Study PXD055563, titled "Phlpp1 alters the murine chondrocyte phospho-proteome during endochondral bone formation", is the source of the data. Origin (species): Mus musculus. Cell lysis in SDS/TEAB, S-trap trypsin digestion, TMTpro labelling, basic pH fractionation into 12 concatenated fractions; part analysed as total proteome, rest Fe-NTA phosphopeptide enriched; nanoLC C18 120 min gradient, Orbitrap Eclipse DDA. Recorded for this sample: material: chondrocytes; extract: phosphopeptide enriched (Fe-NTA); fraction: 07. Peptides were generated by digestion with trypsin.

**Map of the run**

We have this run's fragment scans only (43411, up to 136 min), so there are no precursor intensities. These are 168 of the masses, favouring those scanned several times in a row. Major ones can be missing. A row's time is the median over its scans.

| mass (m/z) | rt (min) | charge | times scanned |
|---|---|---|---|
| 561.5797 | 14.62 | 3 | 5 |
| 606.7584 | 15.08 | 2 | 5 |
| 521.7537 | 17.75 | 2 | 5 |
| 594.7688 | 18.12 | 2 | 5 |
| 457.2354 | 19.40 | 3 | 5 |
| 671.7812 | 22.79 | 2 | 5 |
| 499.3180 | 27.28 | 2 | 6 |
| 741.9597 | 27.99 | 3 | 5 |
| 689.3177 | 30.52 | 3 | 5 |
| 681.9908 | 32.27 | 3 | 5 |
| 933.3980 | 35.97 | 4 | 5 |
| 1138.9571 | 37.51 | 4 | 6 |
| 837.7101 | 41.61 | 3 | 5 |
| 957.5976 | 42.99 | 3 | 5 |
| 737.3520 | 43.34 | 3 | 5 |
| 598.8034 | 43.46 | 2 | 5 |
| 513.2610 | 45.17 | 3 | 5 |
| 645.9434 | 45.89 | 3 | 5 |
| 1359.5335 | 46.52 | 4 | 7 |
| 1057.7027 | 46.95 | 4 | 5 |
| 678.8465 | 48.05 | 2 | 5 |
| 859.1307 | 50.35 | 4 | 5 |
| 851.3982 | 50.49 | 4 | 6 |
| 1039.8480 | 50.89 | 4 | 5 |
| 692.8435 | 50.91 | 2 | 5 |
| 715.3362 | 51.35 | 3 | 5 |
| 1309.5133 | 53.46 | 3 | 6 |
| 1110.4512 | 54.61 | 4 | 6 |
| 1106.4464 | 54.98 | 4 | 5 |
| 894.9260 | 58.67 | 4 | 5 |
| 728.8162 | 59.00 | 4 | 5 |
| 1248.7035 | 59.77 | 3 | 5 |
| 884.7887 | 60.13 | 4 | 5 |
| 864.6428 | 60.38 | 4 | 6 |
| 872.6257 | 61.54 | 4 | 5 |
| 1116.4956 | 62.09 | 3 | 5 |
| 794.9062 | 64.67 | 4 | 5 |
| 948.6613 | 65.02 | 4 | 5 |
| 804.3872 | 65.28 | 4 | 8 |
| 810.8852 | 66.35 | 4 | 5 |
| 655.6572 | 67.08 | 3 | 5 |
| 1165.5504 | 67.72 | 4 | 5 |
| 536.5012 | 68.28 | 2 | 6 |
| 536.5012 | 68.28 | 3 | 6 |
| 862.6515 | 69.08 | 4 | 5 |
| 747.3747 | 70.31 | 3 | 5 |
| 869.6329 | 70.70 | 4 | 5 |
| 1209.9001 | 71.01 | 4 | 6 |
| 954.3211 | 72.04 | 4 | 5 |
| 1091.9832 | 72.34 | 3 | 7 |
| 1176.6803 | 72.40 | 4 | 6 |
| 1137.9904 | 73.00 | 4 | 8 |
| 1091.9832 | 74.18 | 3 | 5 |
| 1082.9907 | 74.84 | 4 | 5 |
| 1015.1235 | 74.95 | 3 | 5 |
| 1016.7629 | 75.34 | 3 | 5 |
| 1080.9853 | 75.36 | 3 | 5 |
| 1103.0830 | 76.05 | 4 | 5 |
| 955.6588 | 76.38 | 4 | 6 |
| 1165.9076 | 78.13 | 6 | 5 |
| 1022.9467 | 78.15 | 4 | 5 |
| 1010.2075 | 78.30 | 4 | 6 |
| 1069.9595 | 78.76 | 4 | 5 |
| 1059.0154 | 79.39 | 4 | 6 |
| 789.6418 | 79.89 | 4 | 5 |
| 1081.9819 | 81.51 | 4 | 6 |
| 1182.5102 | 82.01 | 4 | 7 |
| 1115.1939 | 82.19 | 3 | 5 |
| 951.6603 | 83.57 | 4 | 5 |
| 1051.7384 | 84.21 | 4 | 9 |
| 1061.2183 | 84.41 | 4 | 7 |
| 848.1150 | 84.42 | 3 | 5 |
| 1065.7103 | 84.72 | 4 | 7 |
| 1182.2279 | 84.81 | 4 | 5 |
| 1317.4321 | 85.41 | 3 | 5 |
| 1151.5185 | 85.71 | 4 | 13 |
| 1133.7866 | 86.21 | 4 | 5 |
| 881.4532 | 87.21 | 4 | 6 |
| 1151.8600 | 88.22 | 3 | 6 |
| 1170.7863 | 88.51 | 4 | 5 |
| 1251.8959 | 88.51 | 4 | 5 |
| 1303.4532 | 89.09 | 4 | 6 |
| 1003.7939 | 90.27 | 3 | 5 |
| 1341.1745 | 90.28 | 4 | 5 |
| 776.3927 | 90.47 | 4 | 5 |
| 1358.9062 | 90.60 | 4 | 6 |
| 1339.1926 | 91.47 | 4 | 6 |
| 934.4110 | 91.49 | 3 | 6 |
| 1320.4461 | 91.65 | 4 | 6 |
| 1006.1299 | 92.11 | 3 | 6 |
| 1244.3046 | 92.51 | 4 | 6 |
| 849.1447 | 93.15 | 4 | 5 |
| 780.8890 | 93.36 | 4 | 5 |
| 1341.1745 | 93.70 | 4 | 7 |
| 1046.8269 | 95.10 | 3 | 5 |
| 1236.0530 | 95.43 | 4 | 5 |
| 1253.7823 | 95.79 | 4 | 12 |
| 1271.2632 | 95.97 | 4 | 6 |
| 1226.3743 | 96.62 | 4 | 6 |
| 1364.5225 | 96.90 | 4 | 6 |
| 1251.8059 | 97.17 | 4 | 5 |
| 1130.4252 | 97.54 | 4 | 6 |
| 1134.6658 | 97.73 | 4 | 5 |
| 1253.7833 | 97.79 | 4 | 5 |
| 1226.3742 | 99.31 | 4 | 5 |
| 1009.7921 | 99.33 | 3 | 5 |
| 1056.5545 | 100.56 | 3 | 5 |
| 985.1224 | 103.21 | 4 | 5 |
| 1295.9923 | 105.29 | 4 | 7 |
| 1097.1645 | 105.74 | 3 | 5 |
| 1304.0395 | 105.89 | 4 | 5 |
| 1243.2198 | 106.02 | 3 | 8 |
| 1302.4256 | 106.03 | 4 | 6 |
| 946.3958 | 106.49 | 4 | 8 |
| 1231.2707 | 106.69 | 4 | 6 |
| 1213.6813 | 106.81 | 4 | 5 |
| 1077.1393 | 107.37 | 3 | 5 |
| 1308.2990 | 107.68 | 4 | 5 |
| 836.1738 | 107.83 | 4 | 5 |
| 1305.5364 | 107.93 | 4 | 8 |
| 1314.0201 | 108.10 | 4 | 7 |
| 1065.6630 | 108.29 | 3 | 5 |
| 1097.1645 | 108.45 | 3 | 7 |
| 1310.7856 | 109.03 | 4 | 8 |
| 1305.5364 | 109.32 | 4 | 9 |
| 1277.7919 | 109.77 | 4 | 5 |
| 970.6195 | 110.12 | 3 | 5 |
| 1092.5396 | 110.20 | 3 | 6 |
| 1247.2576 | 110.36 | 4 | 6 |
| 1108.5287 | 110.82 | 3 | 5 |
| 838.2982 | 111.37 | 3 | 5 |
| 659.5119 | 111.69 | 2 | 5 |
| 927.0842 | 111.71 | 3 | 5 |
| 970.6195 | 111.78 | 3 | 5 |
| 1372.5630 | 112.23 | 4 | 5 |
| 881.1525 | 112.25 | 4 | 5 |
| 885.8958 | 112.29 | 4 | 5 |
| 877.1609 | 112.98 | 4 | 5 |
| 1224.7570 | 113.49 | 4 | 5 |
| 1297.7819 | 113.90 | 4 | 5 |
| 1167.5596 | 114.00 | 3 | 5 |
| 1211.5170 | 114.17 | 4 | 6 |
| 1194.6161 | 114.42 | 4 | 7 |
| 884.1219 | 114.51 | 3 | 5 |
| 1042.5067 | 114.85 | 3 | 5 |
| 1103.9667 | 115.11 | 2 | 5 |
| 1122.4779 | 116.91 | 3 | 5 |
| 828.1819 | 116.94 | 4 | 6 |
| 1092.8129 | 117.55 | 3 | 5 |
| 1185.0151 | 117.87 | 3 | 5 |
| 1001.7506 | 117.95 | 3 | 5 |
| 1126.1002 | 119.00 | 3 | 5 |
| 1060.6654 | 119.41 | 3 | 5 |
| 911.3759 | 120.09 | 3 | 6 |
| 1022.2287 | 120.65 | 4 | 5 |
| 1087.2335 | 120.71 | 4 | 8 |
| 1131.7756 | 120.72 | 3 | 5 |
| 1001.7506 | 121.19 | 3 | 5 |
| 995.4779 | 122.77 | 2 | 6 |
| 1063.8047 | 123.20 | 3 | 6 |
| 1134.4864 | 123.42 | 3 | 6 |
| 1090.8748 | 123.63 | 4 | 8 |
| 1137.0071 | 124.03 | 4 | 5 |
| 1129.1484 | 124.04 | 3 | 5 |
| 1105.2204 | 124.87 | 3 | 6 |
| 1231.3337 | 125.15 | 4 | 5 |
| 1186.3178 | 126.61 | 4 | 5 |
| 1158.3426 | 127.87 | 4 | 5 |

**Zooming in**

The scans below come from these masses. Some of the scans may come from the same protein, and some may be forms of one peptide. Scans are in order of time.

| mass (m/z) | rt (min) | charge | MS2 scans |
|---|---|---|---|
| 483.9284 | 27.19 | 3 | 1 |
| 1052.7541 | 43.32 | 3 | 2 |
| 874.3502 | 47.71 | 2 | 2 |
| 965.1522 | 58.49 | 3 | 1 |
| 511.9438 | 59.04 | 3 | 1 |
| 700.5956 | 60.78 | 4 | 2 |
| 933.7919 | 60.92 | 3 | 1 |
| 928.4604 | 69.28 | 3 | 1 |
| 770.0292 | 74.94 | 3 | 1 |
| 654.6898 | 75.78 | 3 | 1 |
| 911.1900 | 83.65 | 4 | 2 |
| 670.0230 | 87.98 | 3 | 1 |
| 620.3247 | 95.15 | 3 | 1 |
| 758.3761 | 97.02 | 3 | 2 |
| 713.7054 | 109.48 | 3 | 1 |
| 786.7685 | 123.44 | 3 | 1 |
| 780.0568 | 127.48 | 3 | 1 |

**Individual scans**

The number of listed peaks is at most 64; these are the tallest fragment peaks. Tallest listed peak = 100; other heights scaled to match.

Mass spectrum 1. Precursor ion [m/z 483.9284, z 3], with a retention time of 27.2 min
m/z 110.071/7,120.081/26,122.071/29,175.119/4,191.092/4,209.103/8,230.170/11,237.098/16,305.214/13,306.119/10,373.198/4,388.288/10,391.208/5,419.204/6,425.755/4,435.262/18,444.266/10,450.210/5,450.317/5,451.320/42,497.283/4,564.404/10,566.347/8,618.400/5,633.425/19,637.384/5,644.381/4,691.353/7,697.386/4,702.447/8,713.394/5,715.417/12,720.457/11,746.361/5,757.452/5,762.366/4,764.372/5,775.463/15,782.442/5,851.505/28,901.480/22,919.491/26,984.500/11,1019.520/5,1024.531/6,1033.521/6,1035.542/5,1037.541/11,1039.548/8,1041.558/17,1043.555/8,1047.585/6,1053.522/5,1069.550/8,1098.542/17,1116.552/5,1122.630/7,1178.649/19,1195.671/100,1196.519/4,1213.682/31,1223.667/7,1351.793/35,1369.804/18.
Explained peaks: 451.320 y1, 566.347 y2, 637.384 y3, 715.417 b4-H3PO4, 901.480 b6-H3PO4, 618.400 a3, 305.214 cleaved tag
Top hit: (tmtpro)-RGQS(ph)ADK(tmtpro)
Confidence in the match: good, 90%
Next best: nothing close
From: Microtubule-associated serine/threonine-protein kinase 3 (Mast3, Q3U214)

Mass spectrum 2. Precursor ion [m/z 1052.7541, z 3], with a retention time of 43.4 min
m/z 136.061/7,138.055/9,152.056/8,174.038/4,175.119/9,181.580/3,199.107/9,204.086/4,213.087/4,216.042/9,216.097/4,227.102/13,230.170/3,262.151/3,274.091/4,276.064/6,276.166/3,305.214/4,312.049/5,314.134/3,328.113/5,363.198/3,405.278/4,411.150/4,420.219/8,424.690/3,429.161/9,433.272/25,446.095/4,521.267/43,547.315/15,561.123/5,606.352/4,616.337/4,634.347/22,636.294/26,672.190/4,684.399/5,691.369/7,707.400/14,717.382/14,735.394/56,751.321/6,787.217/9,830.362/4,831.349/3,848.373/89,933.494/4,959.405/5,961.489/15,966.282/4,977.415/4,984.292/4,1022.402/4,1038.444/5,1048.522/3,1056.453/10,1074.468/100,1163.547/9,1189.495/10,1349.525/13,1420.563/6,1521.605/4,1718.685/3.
Explained peaks: 175.119 y1, 276.166 y2, 363.198 y3, 420.219 y4, 521.267 y5, 636.294 y6, 751.321 y7, 848.373 y8, 424.690 y8(2+), 977.415 y9, 1074.468 y10, 1189.495 y11, 1349.525 y12, 1420.563 y13, 433.272 b1, 547.315 b2, 634.347 b3, 735.394 b4, 961.489 b6, 1048.522 b7, 1163.547 b8, 1521.605 b10, 830.362 y8-H2O, 831.349 y8-NH3, 959.405 y9-H2O, 1056.453 y10-H2O, 616.337 b3-H2O, 717.382 b4-H2O, 1718.685 b12-H2O, 405.278 a1, 606.352 a3, 707.400 a4, 933.494 a6, 199.107 int TP, 213.087 int DP, 216.097 int NT, 227.102 int PE, 276.064 int C(cam)D, 314.134 int PES, 328.113 int PDD, 429.161 int PESD, 446.095 int SDY(ph), 561.123 int SDY(ph)D, 672.190 int PESDY(ph), 787.217 int PESDY(ph)D, 216.042 imm Y(ph), 305.214 cleaved tag
Top hit: (tmtpro)-QNSTPESDY(ph)DNTAC(cam)DPEPDDTGSTR
Confidence in the match: good, 95%
Next best: nothing close
From: ARF GTPase-activating protein GIT2 (Git2, Q9JLQ2)

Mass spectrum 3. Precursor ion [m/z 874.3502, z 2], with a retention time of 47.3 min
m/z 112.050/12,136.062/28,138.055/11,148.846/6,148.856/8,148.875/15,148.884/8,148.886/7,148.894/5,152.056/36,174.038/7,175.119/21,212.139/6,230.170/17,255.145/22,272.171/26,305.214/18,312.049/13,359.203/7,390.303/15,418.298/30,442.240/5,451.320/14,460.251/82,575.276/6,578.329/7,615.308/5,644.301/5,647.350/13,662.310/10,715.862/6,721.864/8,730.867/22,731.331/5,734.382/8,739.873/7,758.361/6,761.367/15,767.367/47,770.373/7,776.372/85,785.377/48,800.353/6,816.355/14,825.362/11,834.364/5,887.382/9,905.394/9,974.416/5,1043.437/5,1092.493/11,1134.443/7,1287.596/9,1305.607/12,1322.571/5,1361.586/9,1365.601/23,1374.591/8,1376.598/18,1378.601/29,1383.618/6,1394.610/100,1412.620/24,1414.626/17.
Explained peaks: 175.119 y1, 272.171 y2, 359.203 y3, 460.251 y4, 575.276 y5, 662.310 y6, 418.298 b1, 578.329 b2, 255.145 y2-NH3, 442.240 y4-H2O, 644.301 y6-H2O, 731.331 y7-H3PO4, 905.394 y9-H3PO4, 647.350 b3-H3PO4, 734.382 b4-H3PO4, 390.303 a1, 825.362 prec-H3PO4(2+), 305.214 cleaved tag
Top hit: (tmtpro)-LC(cam)S(ph)SSS(ph)SDTSPR
Confidence in the match: fair, 70%
Next best: (tmtpro)-LC(cam)S(ph)SSSS(ph)DTSPR - speculative, 15%; (tmtpro)-LC(cam)S(ph)SS(ph)SSDTSPR - speculative, 10%
These differ only in where the modification sits.
From: Zinc finger C3HC-type protein 1 (Zc3hc1, Q80YV2)

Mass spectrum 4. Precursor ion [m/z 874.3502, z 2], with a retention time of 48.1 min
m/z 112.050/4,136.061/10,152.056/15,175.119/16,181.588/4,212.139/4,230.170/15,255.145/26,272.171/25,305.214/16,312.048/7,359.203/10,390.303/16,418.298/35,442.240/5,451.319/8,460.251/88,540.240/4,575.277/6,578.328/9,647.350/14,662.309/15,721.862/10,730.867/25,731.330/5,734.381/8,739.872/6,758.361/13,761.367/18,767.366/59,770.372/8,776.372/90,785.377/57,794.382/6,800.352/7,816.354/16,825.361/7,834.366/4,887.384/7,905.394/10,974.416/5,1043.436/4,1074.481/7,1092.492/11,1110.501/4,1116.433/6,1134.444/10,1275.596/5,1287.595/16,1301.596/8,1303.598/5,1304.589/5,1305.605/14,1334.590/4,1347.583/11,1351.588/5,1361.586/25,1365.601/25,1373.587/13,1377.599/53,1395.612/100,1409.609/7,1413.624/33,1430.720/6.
Explained peaks: 175.119 y1, 272.171 y2, 359.203 y3, 460.251 y4, 575.277 y5, 662.309 y6, 418.298 b1, 578.328 b2, 255.145 y2-NH3, 442.240 y4-H2O, 731.330 y7-H3PO4, 905.394 y9-H3PO4, 647.350 b3-H3PO4, 734.381 b4-H3PO4, 390.303 a1, 825.361 prec-H3PO4(2+), 305.214 cleaved tag
Top hit: (tmtpro)-LC(cam)S(ph)SSS(ph)SDTSPR
Confidence in the match: good, 85%
Next best: (tmtpro)-LC(cam)S(ph)SS(ph)SSDTSPR - speculative, 10%
These differ only in where the modification sits.
From: Zinc finger C3HC-type protein 1 (Zc3hc1, Q80YV2)

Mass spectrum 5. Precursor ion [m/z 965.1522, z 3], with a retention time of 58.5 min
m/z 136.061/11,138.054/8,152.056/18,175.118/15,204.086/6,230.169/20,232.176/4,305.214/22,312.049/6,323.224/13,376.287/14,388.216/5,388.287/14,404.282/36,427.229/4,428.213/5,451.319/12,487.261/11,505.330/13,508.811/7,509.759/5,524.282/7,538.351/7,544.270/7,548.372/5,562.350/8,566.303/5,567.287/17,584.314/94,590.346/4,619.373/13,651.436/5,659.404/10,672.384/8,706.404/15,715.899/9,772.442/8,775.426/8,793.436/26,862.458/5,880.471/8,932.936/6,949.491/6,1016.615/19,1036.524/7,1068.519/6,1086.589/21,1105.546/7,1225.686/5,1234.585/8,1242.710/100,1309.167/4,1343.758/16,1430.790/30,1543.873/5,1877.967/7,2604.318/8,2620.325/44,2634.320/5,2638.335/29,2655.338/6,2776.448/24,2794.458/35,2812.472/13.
Explained peaks: 175.118 y1, 487.261 y4, 584.314 y5, 1016.615 y6, 508.811 y6(2+), 1242.710 y8, 1343.758 y9, 672.384 y9(2+), 1430.790 y10, 715.899 y10(2+), 1543.873 y11, 772.442 y11(2+), 404.282 b1, 505.330 b2, 562.350 b3, 619.373 b4, 706.404 b5, 793.436 b6, 880.471 b7, 566.303 y5-H2O, 567.287 y5-NH3, 1225.686 y8-NH3, 775.426 b6-H2O, 862.458 b7-H2O, 949.491 b8-H3PO4, 1036.524 b9-H3PO4, 376.287 a1, 659.404 int PEK(tmtpro), 305.214 cleaved tag
Top hit: (tmtpro)-VTGGSSSS(ph)SSELSTPEK(tmtpro)PPSQR
Confidence in the match: speculative, 35%
Next best: (tmtpro)-VTGGSSSSS(ph)SELSTPEK(tmtpro)PPSQR - speculative, 35%; (tmtpro)-VTGGSSSSSS(ph)ELSTPEK(tmtpro)PPSQR - speculative, 20%; (tmtpro)-VTGGSSS(ph)SSSELSTPEK(tmtpro)PPSQR - speculative, 10%
These differ only in where the modification sits.
From: Hamartin (Tsc1, Q9EP53)

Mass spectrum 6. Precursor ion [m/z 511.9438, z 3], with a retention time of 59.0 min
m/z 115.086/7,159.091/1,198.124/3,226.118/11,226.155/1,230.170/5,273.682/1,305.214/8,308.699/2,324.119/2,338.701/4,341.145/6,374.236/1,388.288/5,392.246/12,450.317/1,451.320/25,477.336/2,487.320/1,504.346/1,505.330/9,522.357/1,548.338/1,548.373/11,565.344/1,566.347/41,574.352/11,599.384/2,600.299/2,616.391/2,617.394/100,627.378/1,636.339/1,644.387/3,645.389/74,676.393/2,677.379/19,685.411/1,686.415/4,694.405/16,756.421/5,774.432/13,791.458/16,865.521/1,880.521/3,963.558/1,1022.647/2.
Explained peaks: 451.320 y1, 566.347 y2, 694.405 y3, 791.458 y4, 392.246 b1, 505.330 b2, 548.338 y2-H2O, 676.393 y3-H2O, 677.379 y3-NH3, 338.701 y3-H2O(2+), 774.432 y4-NH3, 487.320 b2-H2O, 574.352 b3-H3PO4, 645.389 b4-H3PO4, 477.336 a2, 198.124 int PQ-CO, 226.118 int PQ, 341.145 int PQD, 305.214 cleaved tag
Top hit: (tmtpro)-SLS(ph)APQDK(tmtpro)
Confidence in the match: firm, 99%
Next best: nothing close
From: Receptor-interacting serine/threonine-protein kinase 2 (Ripk2, P58801)

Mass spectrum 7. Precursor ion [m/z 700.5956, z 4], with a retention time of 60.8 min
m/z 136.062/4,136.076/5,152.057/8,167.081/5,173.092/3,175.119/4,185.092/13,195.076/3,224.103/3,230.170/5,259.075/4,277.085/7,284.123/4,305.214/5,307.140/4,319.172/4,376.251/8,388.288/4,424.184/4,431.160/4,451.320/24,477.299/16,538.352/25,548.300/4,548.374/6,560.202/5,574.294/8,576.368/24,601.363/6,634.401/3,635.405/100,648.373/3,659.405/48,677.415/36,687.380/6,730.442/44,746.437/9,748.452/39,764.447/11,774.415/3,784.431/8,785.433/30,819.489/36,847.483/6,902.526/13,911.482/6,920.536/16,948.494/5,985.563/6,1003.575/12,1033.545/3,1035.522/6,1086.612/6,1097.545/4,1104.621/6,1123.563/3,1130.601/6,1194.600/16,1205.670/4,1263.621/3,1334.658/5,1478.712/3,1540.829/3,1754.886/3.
Explained peaks: 451.320 y1, 538.352 y2, 635.405 y3, 764.447 y4, 911.482 y5, 1097.545 y7, 1194.600 y8, 376.251 b1, 477.299 b2, 576.368 b3, 677.415 b4, 748.452 b5, 819.489 b6, 920.536 b7, 746.437 y4-H2O, 847.483 y5-CH4SO, 1033.545 y7-CH4SO, 1130.601 y8-CH4SO, 1263.621 y9-H3PO4, 1334.658 y10-H3PO4, 1478.712 y12-H3PO4, 659.405 b4-H2O, 730.442 b5-H2O, 902.526 b7-H2O, 1003.575 b8-H2O, 1104.621 b9-H2O, 1205.670 b10-H2O, 548.374 a3, 167.081 int PS-H2O, 173.092 int TA, 185.092 int PS, 259.075 int EM(ox)-H2O, 277.085 int EM(ox), 284.123 int PGE, 431.160 int PGEM(ox), 560.202 int PGEM(ox)E, 305.214 cleaved tag
Top hit: (tmtpro)-ATVTAATTTTGSAS(ph)PGEM(ox)EPSK(tmtpro)
Confidence in the match: good, 85%
Next best: (tmtpro)-ATVTAATTTTGS(ph)ASPGEM(ox)EPSK(tmtpro) - speculative, 5%
These differ only in where the modification sits.
From: Lysine-specific histone demethylase 1B (Kdm1b, Q8CIG3)

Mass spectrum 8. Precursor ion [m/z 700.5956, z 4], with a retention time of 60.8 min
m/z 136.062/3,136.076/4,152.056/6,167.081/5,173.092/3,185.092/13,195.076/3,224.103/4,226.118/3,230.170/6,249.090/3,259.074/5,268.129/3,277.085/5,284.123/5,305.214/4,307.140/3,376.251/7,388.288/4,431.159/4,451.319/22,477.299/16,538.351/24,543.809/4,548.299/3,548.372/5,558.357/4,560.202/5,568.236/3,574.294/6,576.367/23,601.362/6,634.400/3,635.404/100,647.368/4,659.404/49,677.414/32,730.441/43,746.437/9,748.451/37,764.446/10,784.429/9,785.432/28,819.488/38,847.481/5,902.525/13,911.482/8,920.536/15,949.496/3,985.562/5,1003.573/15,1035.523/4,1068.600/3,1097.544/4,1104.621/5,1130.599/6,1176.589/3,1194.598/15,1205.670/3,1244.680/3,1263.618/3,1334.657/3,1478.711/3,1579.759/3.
Same precursor as scan 7 and at about the same time. Shared peaks include that scan's b7, y1, y2, y3, y4, y5, y7 and y8.
Explained peaks: 451.319 y1, 538.351 y2, 635.404 y3, 764.446 y4, 911.482 y5, 1097.544 y7, 1194.598 y8, 376.251 b1, 477.299 b2, 576.367 b3, 677.414 b4, 748.451 b5, 819.488 b6, 920.536 b7, 746.437 y4-H2O, 847.481 y5-CH4SO, 1130.599 y8-CH4SO, 1176.589 y8-H2O, 1263.618 y9-H3PO4, 1334.657 y10-H3PO4, 1478.711 y12-H3PO4, 1579.759 y13-H3PO4, 558.357 b3-H2O, 659.404 b4-H2O, 730.441 b5-H2O, 902.525 b7-H2O, 1003.573 b8-H2O, 1104.621 b9-H2O, 1205.670 b10-H2O, 548.372 a3, 167.081 int PS-H2O, 173.092 int TA, 185.092 int PS, 249.090 int EM(ox)-CO, 259.074 int EM(ox)-H2O, 277.085 int EM(ox), 284.123 int PGE, 431.159 int PGEM(ox), 560.202 int PGEM(ox)E, 305.214 cleaved tag
Top hit: (tmtpro)-ATVTAATTTTGSAS(ph)PGEM(ox)EPSK(tmtpro)
Confidence in the match: fair, 80%
Next best: (tmtpro)-ATVTAATTTTGS(ph)ASPGEM(ox)EPSK(tmtpro) - speculative, 10%
These differ only in where the modification sits.
From: Lysine-specific histone demethylase 1B (Kdm1b, Q8CIG3)

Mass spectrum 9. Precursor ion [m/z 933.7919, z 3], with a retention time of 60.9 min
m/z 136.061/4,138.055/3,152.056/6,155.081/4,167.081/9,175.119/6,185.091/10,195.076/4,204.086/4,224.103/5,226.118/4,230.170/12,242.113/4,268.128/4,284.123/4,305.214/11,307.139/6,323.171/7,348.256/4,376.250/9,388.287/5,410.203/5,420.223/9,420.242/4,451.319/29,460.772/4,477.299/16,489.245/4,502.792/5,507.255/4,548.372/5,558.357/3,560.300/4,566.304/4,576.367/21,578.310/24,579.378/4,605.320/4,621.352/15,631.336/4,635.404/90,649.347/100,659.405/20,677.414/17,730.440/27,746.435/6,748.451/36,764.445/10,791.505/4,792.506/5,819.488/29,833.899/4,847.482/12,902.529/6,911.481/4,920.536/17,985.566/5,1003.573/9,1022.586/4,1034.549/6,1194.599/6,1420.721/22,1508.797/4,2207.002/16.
Same neutral mass as scan 7, in a different charge state and at about the same time. The peaks in common include scan 7's b5, b6, b7, y1, y3, y4, y5 and y8.
Explained peaks: 451.319 y1, 635.404 y3, 764.445 y4, 911.481 y5, 1194.599 y8, 376.250 b1, 477.299 b2, 576.367 b3, 677.414 b4, 748.451 b5, 819.488 b6, 920.536 b7, 746.435 y4-H2O, 847.482 y5-CH4SO, 558.357 b3-H2O, 659.405 b4-H2O, 730.440 b5-H2O, 902.529 b7-H2O, 1003.573 b8-H2O, 348.256 a1, 548.372 a3, 155.081 int PG, 167.081 int PS-H2O, 185.091 int PS, 284.123 int PGE, 305.214 cleaved tag
Top hit: (tmtpro)-ATVTAATTTTGSAS(ph)PGEM(ox)EPSK(tmtpro)
Confidence in the match: tentative, 55%
Next best: (tmtpro)-ATVTAATTTTGS(ph)ASPGEM(ox)EPSK(tmtpro) - speculative, 10%; (tmtpro)-ATVTAATTT(ph)TGSASPGEM(ox)EPSK(tmtpro) - speculative, 10%; (tmtpro)-ATVTAATT(ph)TTGSASPGEM(ox)EPSK(tmtpro) - speculative, 10%
These differ only in where the modification sits.
From: Lysine-specific histone demethylase 1B (Kdm1b, Q8CIG3)

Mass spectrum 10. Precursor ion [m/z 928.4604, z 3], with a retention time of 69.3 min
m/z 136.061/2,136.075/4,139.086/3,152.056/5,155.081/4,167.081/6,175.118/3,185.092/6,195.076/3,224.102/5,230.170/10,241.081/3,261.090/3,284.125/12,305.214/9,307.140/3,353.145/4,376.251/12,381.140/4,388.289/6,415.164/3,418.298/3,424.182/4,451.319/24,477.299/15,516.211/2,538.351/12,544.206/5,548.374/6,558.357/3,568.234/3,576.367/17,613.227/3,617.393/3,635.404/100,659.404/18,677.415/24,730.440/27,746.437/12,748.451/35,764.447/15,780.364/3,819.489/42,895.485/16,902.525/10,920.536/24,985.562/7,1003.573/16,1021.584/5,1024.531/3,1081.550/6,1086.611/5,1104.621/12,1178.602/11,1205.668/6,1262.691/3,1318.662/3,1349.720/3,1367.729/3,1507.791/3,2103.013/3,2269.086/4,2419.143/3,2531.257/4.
Relative to scan 7, this peptide measures about 15.99 Da lighter. Shared peaks include that scan's b4, b5, b6, b7, y1, y2, y3 and y4. Shifted by that mass: scan 7's y5 to 895.485, y7 to 1081.550, y8 to 1178.602.
Explained peaks: 451.319 y1, 538.351 y2, 635.404 y3, 764.447 y4, 895.485 y5, 1024.531 y6, 1081.550 y7, 1178.602 y8, 376.251 b1, 477.299 b2, 576.367 b3, 677.415 b4, 748.451 b5, 819.489 b6, 920.536 b7, 1021.584 b8, 1367.729 b12, 617.393 y3-H2O, 746.437 y4-H2O, 1318.662 y10-H3PO4, 558.357 b3-H2O, 659.404 b4-H2O, 730.440 b5-H2O, 902.525 b7-H2O, 1003.573 b8-H2O, 1104.621 b9-H2O, 1205.668 b10-H2O, 1262.691 b11-H2O, 1349.720 b12-H2O, 1507.791 b14-H3PO4, 548.374 a3, 155.081 int PG, 167.081 int PS-H2O, 185.092 int PS, 261.090 int EM, 284.125 int PGE, 415.164 int PGEM, 544.206 int PGEME, 305.214 cleaved tag
Top hit: (tmtpro)-ATVTAATTTTGSAS(ph)PGEMEPSK(tmtpro)
Confidence in the match: good, 90%
Next best: nothing close
From: Lysine-specific histone demethylase 1B (Kdm1b, Q8CIG3)

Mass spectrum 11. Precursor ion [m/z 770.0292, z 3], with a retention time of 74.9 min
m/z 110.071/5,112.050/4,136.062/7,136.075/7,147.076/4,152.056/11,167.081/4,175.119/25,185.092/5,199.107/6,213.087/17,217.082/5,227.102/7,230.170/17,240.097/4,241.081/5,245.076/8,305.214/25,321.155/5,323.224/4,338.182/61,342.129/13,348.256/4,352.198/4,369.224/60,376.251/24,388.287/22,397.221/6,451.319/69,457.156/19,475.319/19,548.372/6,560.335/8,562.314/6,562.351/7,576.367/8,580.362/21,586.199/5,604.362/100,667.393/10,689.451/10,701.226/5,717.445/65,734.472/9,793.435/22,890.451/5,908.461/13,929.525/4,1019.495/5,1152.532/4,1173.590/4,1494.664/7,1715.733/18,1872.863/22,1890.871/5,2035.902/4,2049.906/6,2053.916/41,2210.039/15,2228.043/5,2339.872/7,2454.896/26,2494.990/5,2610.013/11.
Explained peaks: 451.319 y1, 580.362 y2, 667.393 y3, 376.251 b1, 475.319 b2, 604.362 b3, 717.445 b4, 929.525 b6, 1173.590 b8, 562.351 y2-H2O, 793.435 y5-H3PO4, 397.221 y5-H3PO4(2+), 908.461 y6-H3PO4, 1152.532 y8-H3PO4, 348.256 a1, 576.367 a3, 689.451 a4, 342.129 int PDE, 457.156 int PDED, 586.199 int PDEDE, 701.226 int PDEDED, 305.214 cleaved tag
Top hit: (tmtpro)-AVEIPDEDEDGS(ph)SEK(tmtpro)
Confidence in the match: firm, 98%
Next best: nothing close
From: Lysine-specific histone demethylase 1B (Kdm1b, Q8CIG3)

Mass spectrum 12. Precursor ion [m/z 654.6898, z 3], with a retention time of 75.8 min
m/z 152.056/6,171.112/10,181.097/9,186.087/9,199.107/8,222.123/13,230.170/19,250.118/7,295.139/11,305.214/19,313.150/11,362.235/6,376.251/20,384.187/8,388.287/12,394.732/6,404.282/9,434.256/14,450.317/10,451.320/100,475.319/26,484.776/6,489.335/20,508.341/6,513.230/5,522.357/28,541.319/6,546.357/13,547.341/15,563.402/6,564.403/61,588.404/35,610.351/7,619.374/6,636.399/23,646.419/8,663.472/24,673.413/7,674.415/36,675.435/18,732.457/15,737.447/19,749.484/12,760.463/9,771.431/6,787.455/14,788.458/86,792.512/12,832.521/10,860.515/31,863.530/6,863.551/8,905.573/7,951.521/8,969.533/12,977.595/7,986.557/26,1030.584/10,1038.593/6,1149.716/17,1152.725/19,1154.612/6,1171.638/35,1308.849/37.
Explained peaks: 451.320 y1, 522.357 y2, 636.399 y3, 737.447 y4, 362.235 b1, 475.319 b2, 588.404 b3, 675.435 b4, 732.457 b5, 860.515 b6, 619.374 y3-NH3, 1030.584 b8-H3PO4, 832.521 a6, 295.139 int PTN-H2O, 313.150 int PTN, 384.187 int PTNA, 305.214 cleaved tag
Top hit: (tmtpro)-GLLSGQTS(ph)PTNAK(tmtpro)
Confidence in the match: good, 85%
Next best: (tmtpro)-GLLSGQT(ph)SPTNAK(tmtpro) - speculative, 10%
These differ only in where the modification sits.
From: BLOC-1-related complex subunit 5 (Borcs5, Q9D920)

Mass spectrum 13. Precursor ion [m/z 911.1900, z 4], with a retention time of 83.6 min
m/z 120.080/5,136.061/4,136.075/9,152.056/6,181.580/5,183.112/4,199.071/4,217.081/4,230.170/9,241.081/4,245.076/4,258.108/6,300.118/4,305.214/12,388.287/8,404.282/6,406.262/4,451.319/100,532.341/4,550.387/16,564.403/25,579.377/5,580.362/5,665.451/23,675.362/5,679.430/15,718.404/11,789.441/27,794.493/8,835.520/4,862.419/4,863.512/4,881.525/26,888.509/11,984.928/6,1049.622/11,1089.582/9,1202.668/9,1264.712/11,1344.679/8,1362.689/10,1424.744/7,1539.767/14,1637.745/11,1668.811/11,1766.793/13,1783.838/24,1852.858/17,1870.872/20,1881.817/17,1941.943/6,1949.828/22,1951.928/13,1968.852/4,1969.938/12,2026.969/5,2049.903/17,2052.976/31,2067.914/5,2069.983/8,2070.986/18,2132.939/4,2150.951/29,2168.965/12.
Explained peaks: 451.319 y1, 564.403 y2, 665.451 y3, 794.493 y4, 881.525 y5, 1362.689 b6, 1637.745 b8, 1766.793 b9, 1881.817 b10, 1968.852 b11, 984.928 b11(2+), 2067.914 b12, 2168.965 b13, 863.512 y5-H2O, 1049.622 b4-H3PO4, 1264.712 b6-H3PO4, 1344.679 b6-H2O, 1424.744 b7-H3PO4, 1539.767 b8-H3PO4, 1668.811 b9-H3PO4, 1783.838 b10-H3PO4, 1870.872 b11-H3PO4, 1969.938 b12-H3PO4, 2049.903 b12-H2O, 2070.986 b13-H3PO4, 2150.951 b13-H2O, 199.071 int ES-H2O, 217.081 int ES, 245.076 int DE, 305.214 cleaved tag
Top hit: (tmtpro)-NK(tmtpro)S(ph)ESQC(cam)DEDSVTMSSSSLSETLK(tmtpro)
Confidence in the match: fair, 70%
Next best: (tmtpro)-NK(tmtpro)SES(ph)QC(cam)DEDSVTMSSSSLSETLK(tmtpro) - speculative, 25%
These differ only in where the modification sits.
From: Hamartin (Tsc1, Q9EP53)

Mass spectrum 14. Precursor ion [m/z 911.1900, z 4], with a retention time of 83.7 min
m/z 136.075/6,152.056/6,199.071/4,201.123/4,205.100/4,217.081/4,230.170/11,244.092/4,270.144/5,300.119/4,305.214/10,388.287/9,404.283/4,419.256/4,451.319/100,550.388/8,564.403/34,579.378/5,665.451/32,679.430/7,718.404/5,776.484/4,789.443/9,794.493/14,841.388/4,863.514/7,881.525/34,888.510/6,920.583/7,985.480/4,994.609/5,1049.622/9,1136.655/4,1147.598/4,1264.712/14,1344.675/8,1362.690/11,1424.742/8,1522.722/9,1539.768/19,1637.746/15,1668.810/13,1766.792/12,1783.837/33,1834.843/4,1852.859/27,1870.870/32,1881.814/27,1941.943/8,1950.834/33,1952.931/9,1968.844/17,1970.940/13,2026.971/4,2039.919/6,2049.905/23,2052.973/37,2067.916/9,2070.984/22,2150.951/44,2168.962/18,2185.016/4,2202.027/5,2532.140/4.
Explained peaks: 451.319 y1, 564.403 y2, 665.451 y3, 794.493 y4, 881.525 y5, 994.609 y6, 419.256 b1, 1147.598 b4, 1362.690 b6, 1522.722 b7, 1637.746 b8, 1766.792 b9, 1881.814 b10, 1968.844 b11, 2067.916 b12, 2168.962 b13, 776.484 y4-H2O, 863.514 y5-H2O, 920.583 b3-H3PO4, 1049.622 b4-H3PO4, 1136.655 b5-H3PO4, 1264.712 b6-H3PO4, 1344.675 b6-H2O, 1424.742 b7-H3PO4, 1539.768 b8-H3PO4, 1668.810 b9-H3PO4, 1783.837 b10-H3PO4, 1870.870 b11-H3PO4, 1950.834 b11-H2O, 2049.905 b12-H2O, 985.480 b12-H3PO4(2+), 2070.984 b13-H3PO4, 2150.951 b13-H2O, 2202.027 b14-H3PO4, 2039.919 a12, 199.071 int ES-H2O, 201.123 int VT, 217.081 int ES, 305.214 cleaved tag
Top hit: (tmtpro)-NK(tmtpro)S(ph)ESQC(cam)DEDSVTMSSSSLSETLK(tmtpro)
Confidence in the match: firm, 98%
Next best: nothing close
From: Hamartin (Tsc1, Q9EP53)

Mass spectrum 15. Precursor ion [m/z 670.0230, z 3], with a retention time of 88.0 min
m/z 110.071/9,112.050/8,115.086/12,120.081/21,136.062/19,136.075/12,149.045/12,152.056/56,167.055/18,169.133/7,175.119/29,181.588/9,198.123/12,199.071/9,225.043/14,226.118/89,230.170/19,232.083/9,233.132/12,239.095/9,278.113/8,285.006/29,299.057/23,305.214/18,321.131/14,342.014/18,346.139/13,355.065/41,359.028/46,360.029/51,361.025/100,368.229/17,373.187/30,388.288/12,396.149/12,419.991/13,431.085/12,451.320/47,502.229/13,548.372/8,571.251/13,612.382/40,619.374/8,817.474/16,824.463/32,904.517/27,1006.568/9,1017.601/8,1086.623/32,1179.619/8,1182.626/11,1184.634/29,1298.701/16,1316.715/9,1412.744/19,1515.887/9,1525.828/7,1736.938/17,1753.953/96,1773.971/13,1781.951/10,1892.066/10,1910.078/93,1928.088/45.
Explained peaks: 175.119 y1, 612.382 y5, 824.463 y7, 904.517 b5, 1017.601 b6, 368.229 y3-NH3, 1006.568 y9-H3PO4, 1086.623 b7-H3PO4, 1298.701 b9-H3PO4, 1412.744 b10-H3PO4, 1525.828 b11-H3PO4, 305.214 cleaved tag
Top hit: (tmtpro)-RSNLELS(ph)PDNLPLR
Confidence in the match: firm, 99%
Next best: nothing close
From: Lysine-specific histone demethylase 1B (Kdm1b, Q8CIG3)

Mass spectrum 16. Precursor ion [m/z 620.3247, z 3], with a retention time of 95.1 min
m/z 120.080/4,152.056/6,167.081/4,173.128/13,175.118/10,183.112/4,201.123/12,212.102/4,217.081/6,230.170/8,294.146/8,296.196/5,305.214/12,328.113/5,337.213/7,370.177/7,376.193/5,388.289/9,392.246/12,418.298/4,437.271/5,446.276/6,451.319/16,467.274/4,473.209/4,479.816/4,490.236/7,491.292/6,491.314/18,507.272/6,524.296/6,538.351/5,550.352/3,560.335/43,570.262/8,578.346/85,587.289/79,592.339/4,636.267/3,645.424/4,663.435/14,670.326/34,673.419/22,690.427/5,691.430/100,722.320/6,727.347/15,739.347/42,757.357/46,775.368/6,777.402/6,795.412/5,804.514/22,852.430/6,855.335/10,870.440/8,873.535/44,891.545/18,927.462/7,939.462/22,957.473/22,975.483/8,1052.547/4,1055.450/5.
Explained peaks: 175.118 y1, 376.193 y3, 490.236 y4, 587.289 y5, 294.146 y5(2+), 855.335 y7, 1055.450 y9, 392.246 b1, 491.314 b2, 578.346 b3, 691.430 b4, 804.514 b5, 891.545 b6, 473.209 y4-NH3, 570.262 y5-NH3, 670.326 y6-H3PO4, 757.357 y7-H3PO4, 870.440 y8-H3PO4, 957.473 y9-H3PO4, 560.335 b3-H2O, 673.419 b4-H2O, 873.535 b6-H2O, 550.352 a3, 663.435 a4, 173.128 int SL-CO, 183.112 int SL-H2O, 201.123 int SL, 212.102 int PN, 305.214 cleaved tag
Top hit: (tmtpro)-SVSLLSLST(ph)PNSNR
Confidence in the match: good, 95%
Next best: nothing close
From: Protein ECT2 (Ect2, Q07139)

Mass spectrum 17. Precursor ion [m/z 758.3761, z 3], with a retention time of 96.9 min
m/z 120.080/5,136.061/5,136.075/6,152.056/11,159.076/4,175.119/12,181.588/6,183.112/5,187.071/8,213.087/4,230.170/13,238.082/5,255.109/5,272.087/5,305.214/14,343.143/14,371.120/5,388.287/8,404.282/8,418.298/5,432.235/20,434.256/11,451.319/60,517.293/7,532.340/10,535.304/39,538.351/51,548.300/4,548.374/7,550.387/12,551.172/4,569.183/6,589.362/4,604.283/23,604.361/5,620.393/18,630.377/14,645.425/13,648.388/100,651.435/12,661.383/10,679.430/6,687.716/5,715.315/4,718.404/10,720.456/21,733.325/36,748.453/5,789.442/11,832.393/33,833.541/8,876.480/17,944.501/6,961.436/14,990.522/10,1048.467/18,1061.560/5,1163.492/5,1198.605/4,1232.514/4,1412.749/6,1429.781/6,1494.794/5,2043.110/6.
Explained peaks: 451.319 y1, 538.351 y2, 651.435 y3, 434.256 b1, 535.304 b2, 648.388 b3, 876.480 b5, 990.522 b6, 1061.560 b7, 720.456 y4-H3PO4, 833.541 y5-H3PO4, 517.293 b2-H2O, 630.377 b3-H2O, 620.393 a3, 343.143 int PMN, 305.214 cleaved tag
Top hit: (tmtpro)-ETIPMNAS(ph)NLS(ph)LSK(tmtpro)
Confidence in the match: firm, 99%
Next best: nothing close
From: Tumor necrosis factor receptor superfamily member 6 (Fas, P25446)

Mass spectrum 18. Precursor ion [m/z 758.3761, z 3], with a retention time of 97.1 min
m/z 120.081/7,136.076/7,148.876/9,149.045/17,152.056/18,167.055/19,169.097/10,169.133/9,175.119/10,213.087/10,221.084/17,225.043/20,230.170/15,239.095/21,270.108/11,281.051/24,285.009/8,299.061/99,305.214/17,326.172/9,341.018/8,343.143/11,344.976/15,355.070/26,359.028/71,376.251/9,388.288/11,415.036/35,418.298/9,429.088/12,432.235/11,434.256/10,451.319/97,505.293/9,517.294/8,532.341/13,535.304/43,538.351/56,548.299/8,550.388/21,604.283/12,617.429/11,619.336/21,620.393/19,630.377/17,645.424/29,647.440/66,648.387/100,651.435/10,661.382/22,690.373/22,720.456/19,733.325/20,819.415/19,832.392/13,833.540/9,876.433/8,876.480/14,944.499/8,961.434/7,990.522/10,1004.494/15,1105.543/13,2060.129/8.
Same precursor as scan 17 and at about the same time. Recurring here: scan 17's b1, b2, b3, b5, b6, y1, y2 and y3.
Explained peaks: 451.319 y1, 538.351 y2, 651.435 y3, 434.256 b1, 535.304 b2, 648.387 b3, 876.480 b5, 990.522 b6, 720.456 y4-H3PO4, 833.540 y5-H3PO4, 517.294 b2-H2O, 630.377 b3-H2O, 620.393 a3, 343.143 int PMN, 305.214 cleaved tag
Top hit: (tmtpro)-ETIPMNAS(ph)NLS(ph)LSK(tmtpro)
Confidence in the match: firm, 99%
Next best: nothing close
From: Tumor necrosis factor receptor superfamily member 6 (Fas, P25446)

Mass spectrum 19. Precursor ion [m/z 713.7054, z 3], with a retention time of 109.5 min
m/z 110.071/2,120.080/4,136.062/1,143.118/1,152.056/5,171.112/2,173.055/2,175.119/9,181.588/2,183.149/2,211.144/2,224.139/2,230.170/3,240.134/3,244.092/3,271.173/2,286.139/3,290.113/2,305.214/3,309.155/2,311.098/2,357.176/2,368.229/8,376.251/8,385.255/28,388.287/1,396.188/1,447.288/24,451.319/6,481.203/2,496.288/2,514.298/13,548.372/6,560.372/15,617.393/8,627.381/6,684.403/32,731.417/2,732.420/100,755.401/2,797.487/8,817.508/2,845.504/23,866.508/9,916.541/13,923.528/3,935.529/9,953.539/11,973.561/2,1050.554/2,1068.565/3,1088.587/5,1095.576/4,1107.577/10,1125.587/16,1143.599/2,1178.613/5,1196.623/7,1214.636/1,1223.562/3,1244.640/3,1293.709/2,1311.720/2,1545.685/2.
Explained peaks: 175.119 y1, 385.255 y3, 514.298 y4, 627.381 y5, 684.403 y6, 797.487 y7, 1223.562 y11, 376.251 b1, 447.288 b2, 560.372 b3, 617.393 b4, 732.420 b5, 845.504 b6, 916.541 b7, 973.561 b8, 1088.587 b9, 271.173 y2-NH3, 368.229 y3-NH3, 496.288 y4-H2O, 866.508 y8-H3PO4, 953.539 y9-H3PO4, 1068.565 y10-H3PO4, 1125.587 y11-H3PO4, 1196.623 y12-H3PO4, 1244.640 b11-H3PO4, 817.508 a6, 143.118 int LG-CO, 171.112 int LG, 173.055 int GD, 183.149 int PL-CO, 211.144 int PL, 244.092 int AGD, 286.139 int LGD, 357.176 int ALGD, 305.214 cleaved tag
Top hit: (tmtpro)-AALGDLAGDSS(ph)LGLEPLR
Confidence in the match: good, 85%
Next best: (tmtpro)-AALGDLAGDS(ph)SLGLEPLR - speculative, 10%
These differ only in where the modification sits.
From: E3 ubiquitin-protein ligase RNF130 (Rnf130, Q8VEM1)

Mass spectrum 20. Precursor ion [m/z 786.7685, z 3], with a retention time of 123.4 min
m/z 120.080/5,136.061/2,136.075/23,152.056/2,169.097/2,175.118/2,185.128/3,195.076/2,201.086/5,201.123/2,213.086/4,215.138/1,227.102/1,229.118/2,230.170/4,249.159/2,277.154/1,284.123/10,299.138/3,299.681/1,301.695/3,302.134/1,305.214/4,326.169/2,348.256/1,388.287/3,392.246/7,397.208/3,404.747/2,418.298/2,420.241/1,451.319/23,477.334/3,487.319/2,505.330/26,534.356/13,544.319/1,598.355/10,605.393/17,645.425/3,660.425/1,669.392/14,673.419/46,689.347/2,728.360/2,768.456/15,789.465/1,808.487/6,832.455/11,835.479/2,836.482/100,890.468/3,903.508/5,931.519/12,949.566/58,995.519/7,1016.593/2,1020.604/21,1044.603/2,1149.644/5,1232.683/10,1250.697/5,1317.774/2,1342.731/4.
Explained peaks: 451.319 y1, 598.355 y2, 299.681 y2(2+), 669.392 y3, 832.455 y4, 995.519 y5, 392.246 b1, 505.330 b2, 673.419 b4, 836.482 b5, 949.566 b6, 1020.604 b7, 1149.644 b8, 1250.697 b9, 534.356 y2-CH4SO, 605.393 y3-CH4SO, 768.456 y4-CH4SO, 931.519 y5-CH4SO, 1044.603 y6-CH4SO, 487.319 b2-H2O, 1232.683 b9-H2O, 477.334 a2, 645.425 a4, 808.487 a5, 169.097 int PA, 185.128 int LA, 201.086 int AE, 215.138 int TL, 249.159 int YL-CO, 277.154 int YL, 284.123 int AET-H2O, 302.134 int AET, 136.075 imm Y, 305.214 cleaved tag
Top hit: (tmtpro)-SIPAYLAETLYYAM(ox)K(tmtpro)
Confidence in the match: firm, 99%
Next best: nothing close
From: Annexin A5 (Anxa5, P48036)

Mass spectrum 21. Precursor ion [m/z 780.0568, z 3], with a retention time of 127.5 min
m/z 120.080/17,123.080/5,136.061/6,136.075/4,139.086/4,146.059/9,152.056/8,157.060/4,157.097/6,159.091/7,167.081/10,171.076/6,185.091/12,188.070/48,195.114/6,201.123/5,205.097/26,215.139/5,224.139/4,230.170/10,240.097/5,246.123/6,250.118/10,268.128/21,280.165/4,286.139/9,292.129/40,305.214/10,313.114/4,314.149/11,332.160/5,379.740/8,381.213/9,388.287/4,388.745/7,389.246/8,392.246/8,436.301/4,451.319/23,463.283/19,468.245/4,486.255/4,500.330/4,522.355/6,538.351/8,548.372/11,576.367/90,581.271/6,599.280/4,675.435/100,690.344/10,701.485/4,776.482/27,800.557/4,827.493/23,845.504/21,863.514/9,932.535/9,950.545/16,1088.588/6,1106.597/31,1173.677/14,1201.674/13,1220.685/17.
Explained peaks: 205.097 y1, 292.129 y2, 690.344 y6, 392.246 b1, 463.283 b2, 576.367 b3, 675.435 b4, 776.482 b5, 863.514 b6, 950.545 b7, 845.504 b6-H2O, 932.535 b7-H2O, 1106.597 b9-H2O, 548.372 a3, 157.097 int PS-CO, 167.081 int PS-H2O, 185.091 int PS, 201.123 int VT, 215.139 int TL, 268.128 int PST-H2O, 286.139 int PST, 314.149 int FPS-H2O, 332.160 int FPS, 486.255 int PSTLS, 120.080 imm F, 159.091 imm W, 305.214 cleaved tag
Top hit: (tmtpro)-SALVTSSSSLPS(ph)FPSTLSW
Confidence in the match: tentative, 40%
Next best: (tmtpro)-SALVTSSSS(ph)LPSFPSTLSW - speculative, 35%; (tmtpro)-SALVTSSS(ph)SLPSFPSTLSW - speculative, 20%
These differ only in where the modification sits.
From: ARF GTPase-activating protein GIT2 (Git2, Q9JLQ2)

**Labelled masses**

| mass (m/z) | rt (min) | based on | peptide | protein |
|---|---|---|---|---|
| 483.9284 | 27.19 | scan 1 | (tmtpro)-RGQS(ph)ADK(tmtpro) | Mast3 |
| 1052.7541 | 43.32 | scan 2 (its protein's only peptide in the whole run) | (tmtpro)-QNSTPESDY(ph)DNTAC(cam)DPEPDDTGSTR | Git2 (rests on one peptide) |
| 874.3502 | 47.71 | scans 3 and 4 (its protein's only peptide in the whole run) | (tmtpro)-LC(cam)S(ph)SSS(ph)SDTSPR (site uncertain) | Zc3hc1 (rests on one peptide) |
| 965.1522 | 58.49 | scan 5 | (tmtpro)-VTGGSSSS(ph)SSELSTPEK(tmtpro)PPSQR (site uncertain) | Tsc1 |
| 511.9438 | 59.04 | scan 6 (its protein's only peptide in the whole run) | (tmtpro)-SLS(ph)APQDK(tmtpro) | Ripk2 (rests on one peptide) |
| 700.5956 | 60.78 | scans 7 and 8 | (tmtpro)-ATVTAATTTTGSAS(ph)PGEM(ox)EPSK(tmtpro) (site uncertain) | Kdm1b |
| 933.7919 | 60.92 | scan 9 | (tmtpro)-ATVTAATTTTGSAS(ph)PGEM(ox)EPSK(tmtpro) (site uncertain) | Kdm1b |
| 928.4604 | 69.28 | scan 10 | (tmtpro)-ATVTAATTTTGSAS(ph)PGEMEPSK(tmtpro) | Kdm1b |
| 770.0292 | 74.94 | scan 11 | (tmtpro)-AVEIPDEDEDGS(ph)SEK(tmtpro) | Kdm1b |
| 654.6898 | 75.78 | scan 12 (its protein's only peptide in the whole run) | (tmtpro)-GLLSGQTS(ph)PTNAK(tmtpro) (site uncertain) | Borcs5 (rests on one peptide) |
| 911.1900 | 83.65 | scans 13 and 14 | (tmtpro)-NK(tmtpro)S(ph)ESQC(cam)DEDSVTMSSSSLSETLK(tmtpro) | Tsc1 |
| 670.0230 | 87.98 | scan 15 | (tmtpro)-RSNLELS(ph)PDNLPLR | Kdm1b |
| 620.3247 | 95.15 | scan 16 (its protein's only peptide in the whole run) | (tmtpro)-SVSLLSLST(ph)PNSNR | Ect2 (rests on one peptide) |
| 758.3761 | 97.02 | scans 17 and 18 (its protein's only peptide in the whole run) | (tmtpro)-ETIPMNAS(ph)NLS(ph)LSK(tmtpro) | Fas (rests on one peptide) |
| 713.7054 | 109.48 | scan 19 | (tmtpro)-AALGDLAGDSS(ph)LGLEPLR (site uncertain) | Rnf130 |
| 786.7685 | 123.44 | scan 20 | (tmtpro)-SIPAYLAETLYYAM(ox)K(tmtpro) | Anxa5 |
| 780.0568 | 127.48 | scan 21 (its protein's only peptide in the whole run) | (tmtpro)-SALVTSSSSLPS(ph)FPSTLSW (site uncertain) | Git2 (rests on one peptide) |

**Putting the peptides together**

- Scans 2 and 21: 2 peptides of ARF GTPase-activating protein GIT2 (Git2, Q9JLQ2). These scans cover residues 500-518 and 533-557 of its 708 residues.
- Scans 5, 13 and 14: 2 peptides of Hamartin (Tsc1, Q9EP53). These scans cover residues 1031-1052 and 1092-1115 of its 1161 residues.
- Scans 7, 8, 9, 10, 11 and 15: 3 peptides of Lysine-specific histone demethylase 1B (Kdm1b, Q8CIG3). These scans cover residues 11-24, 34-48 and 240-261 of its 826 residues.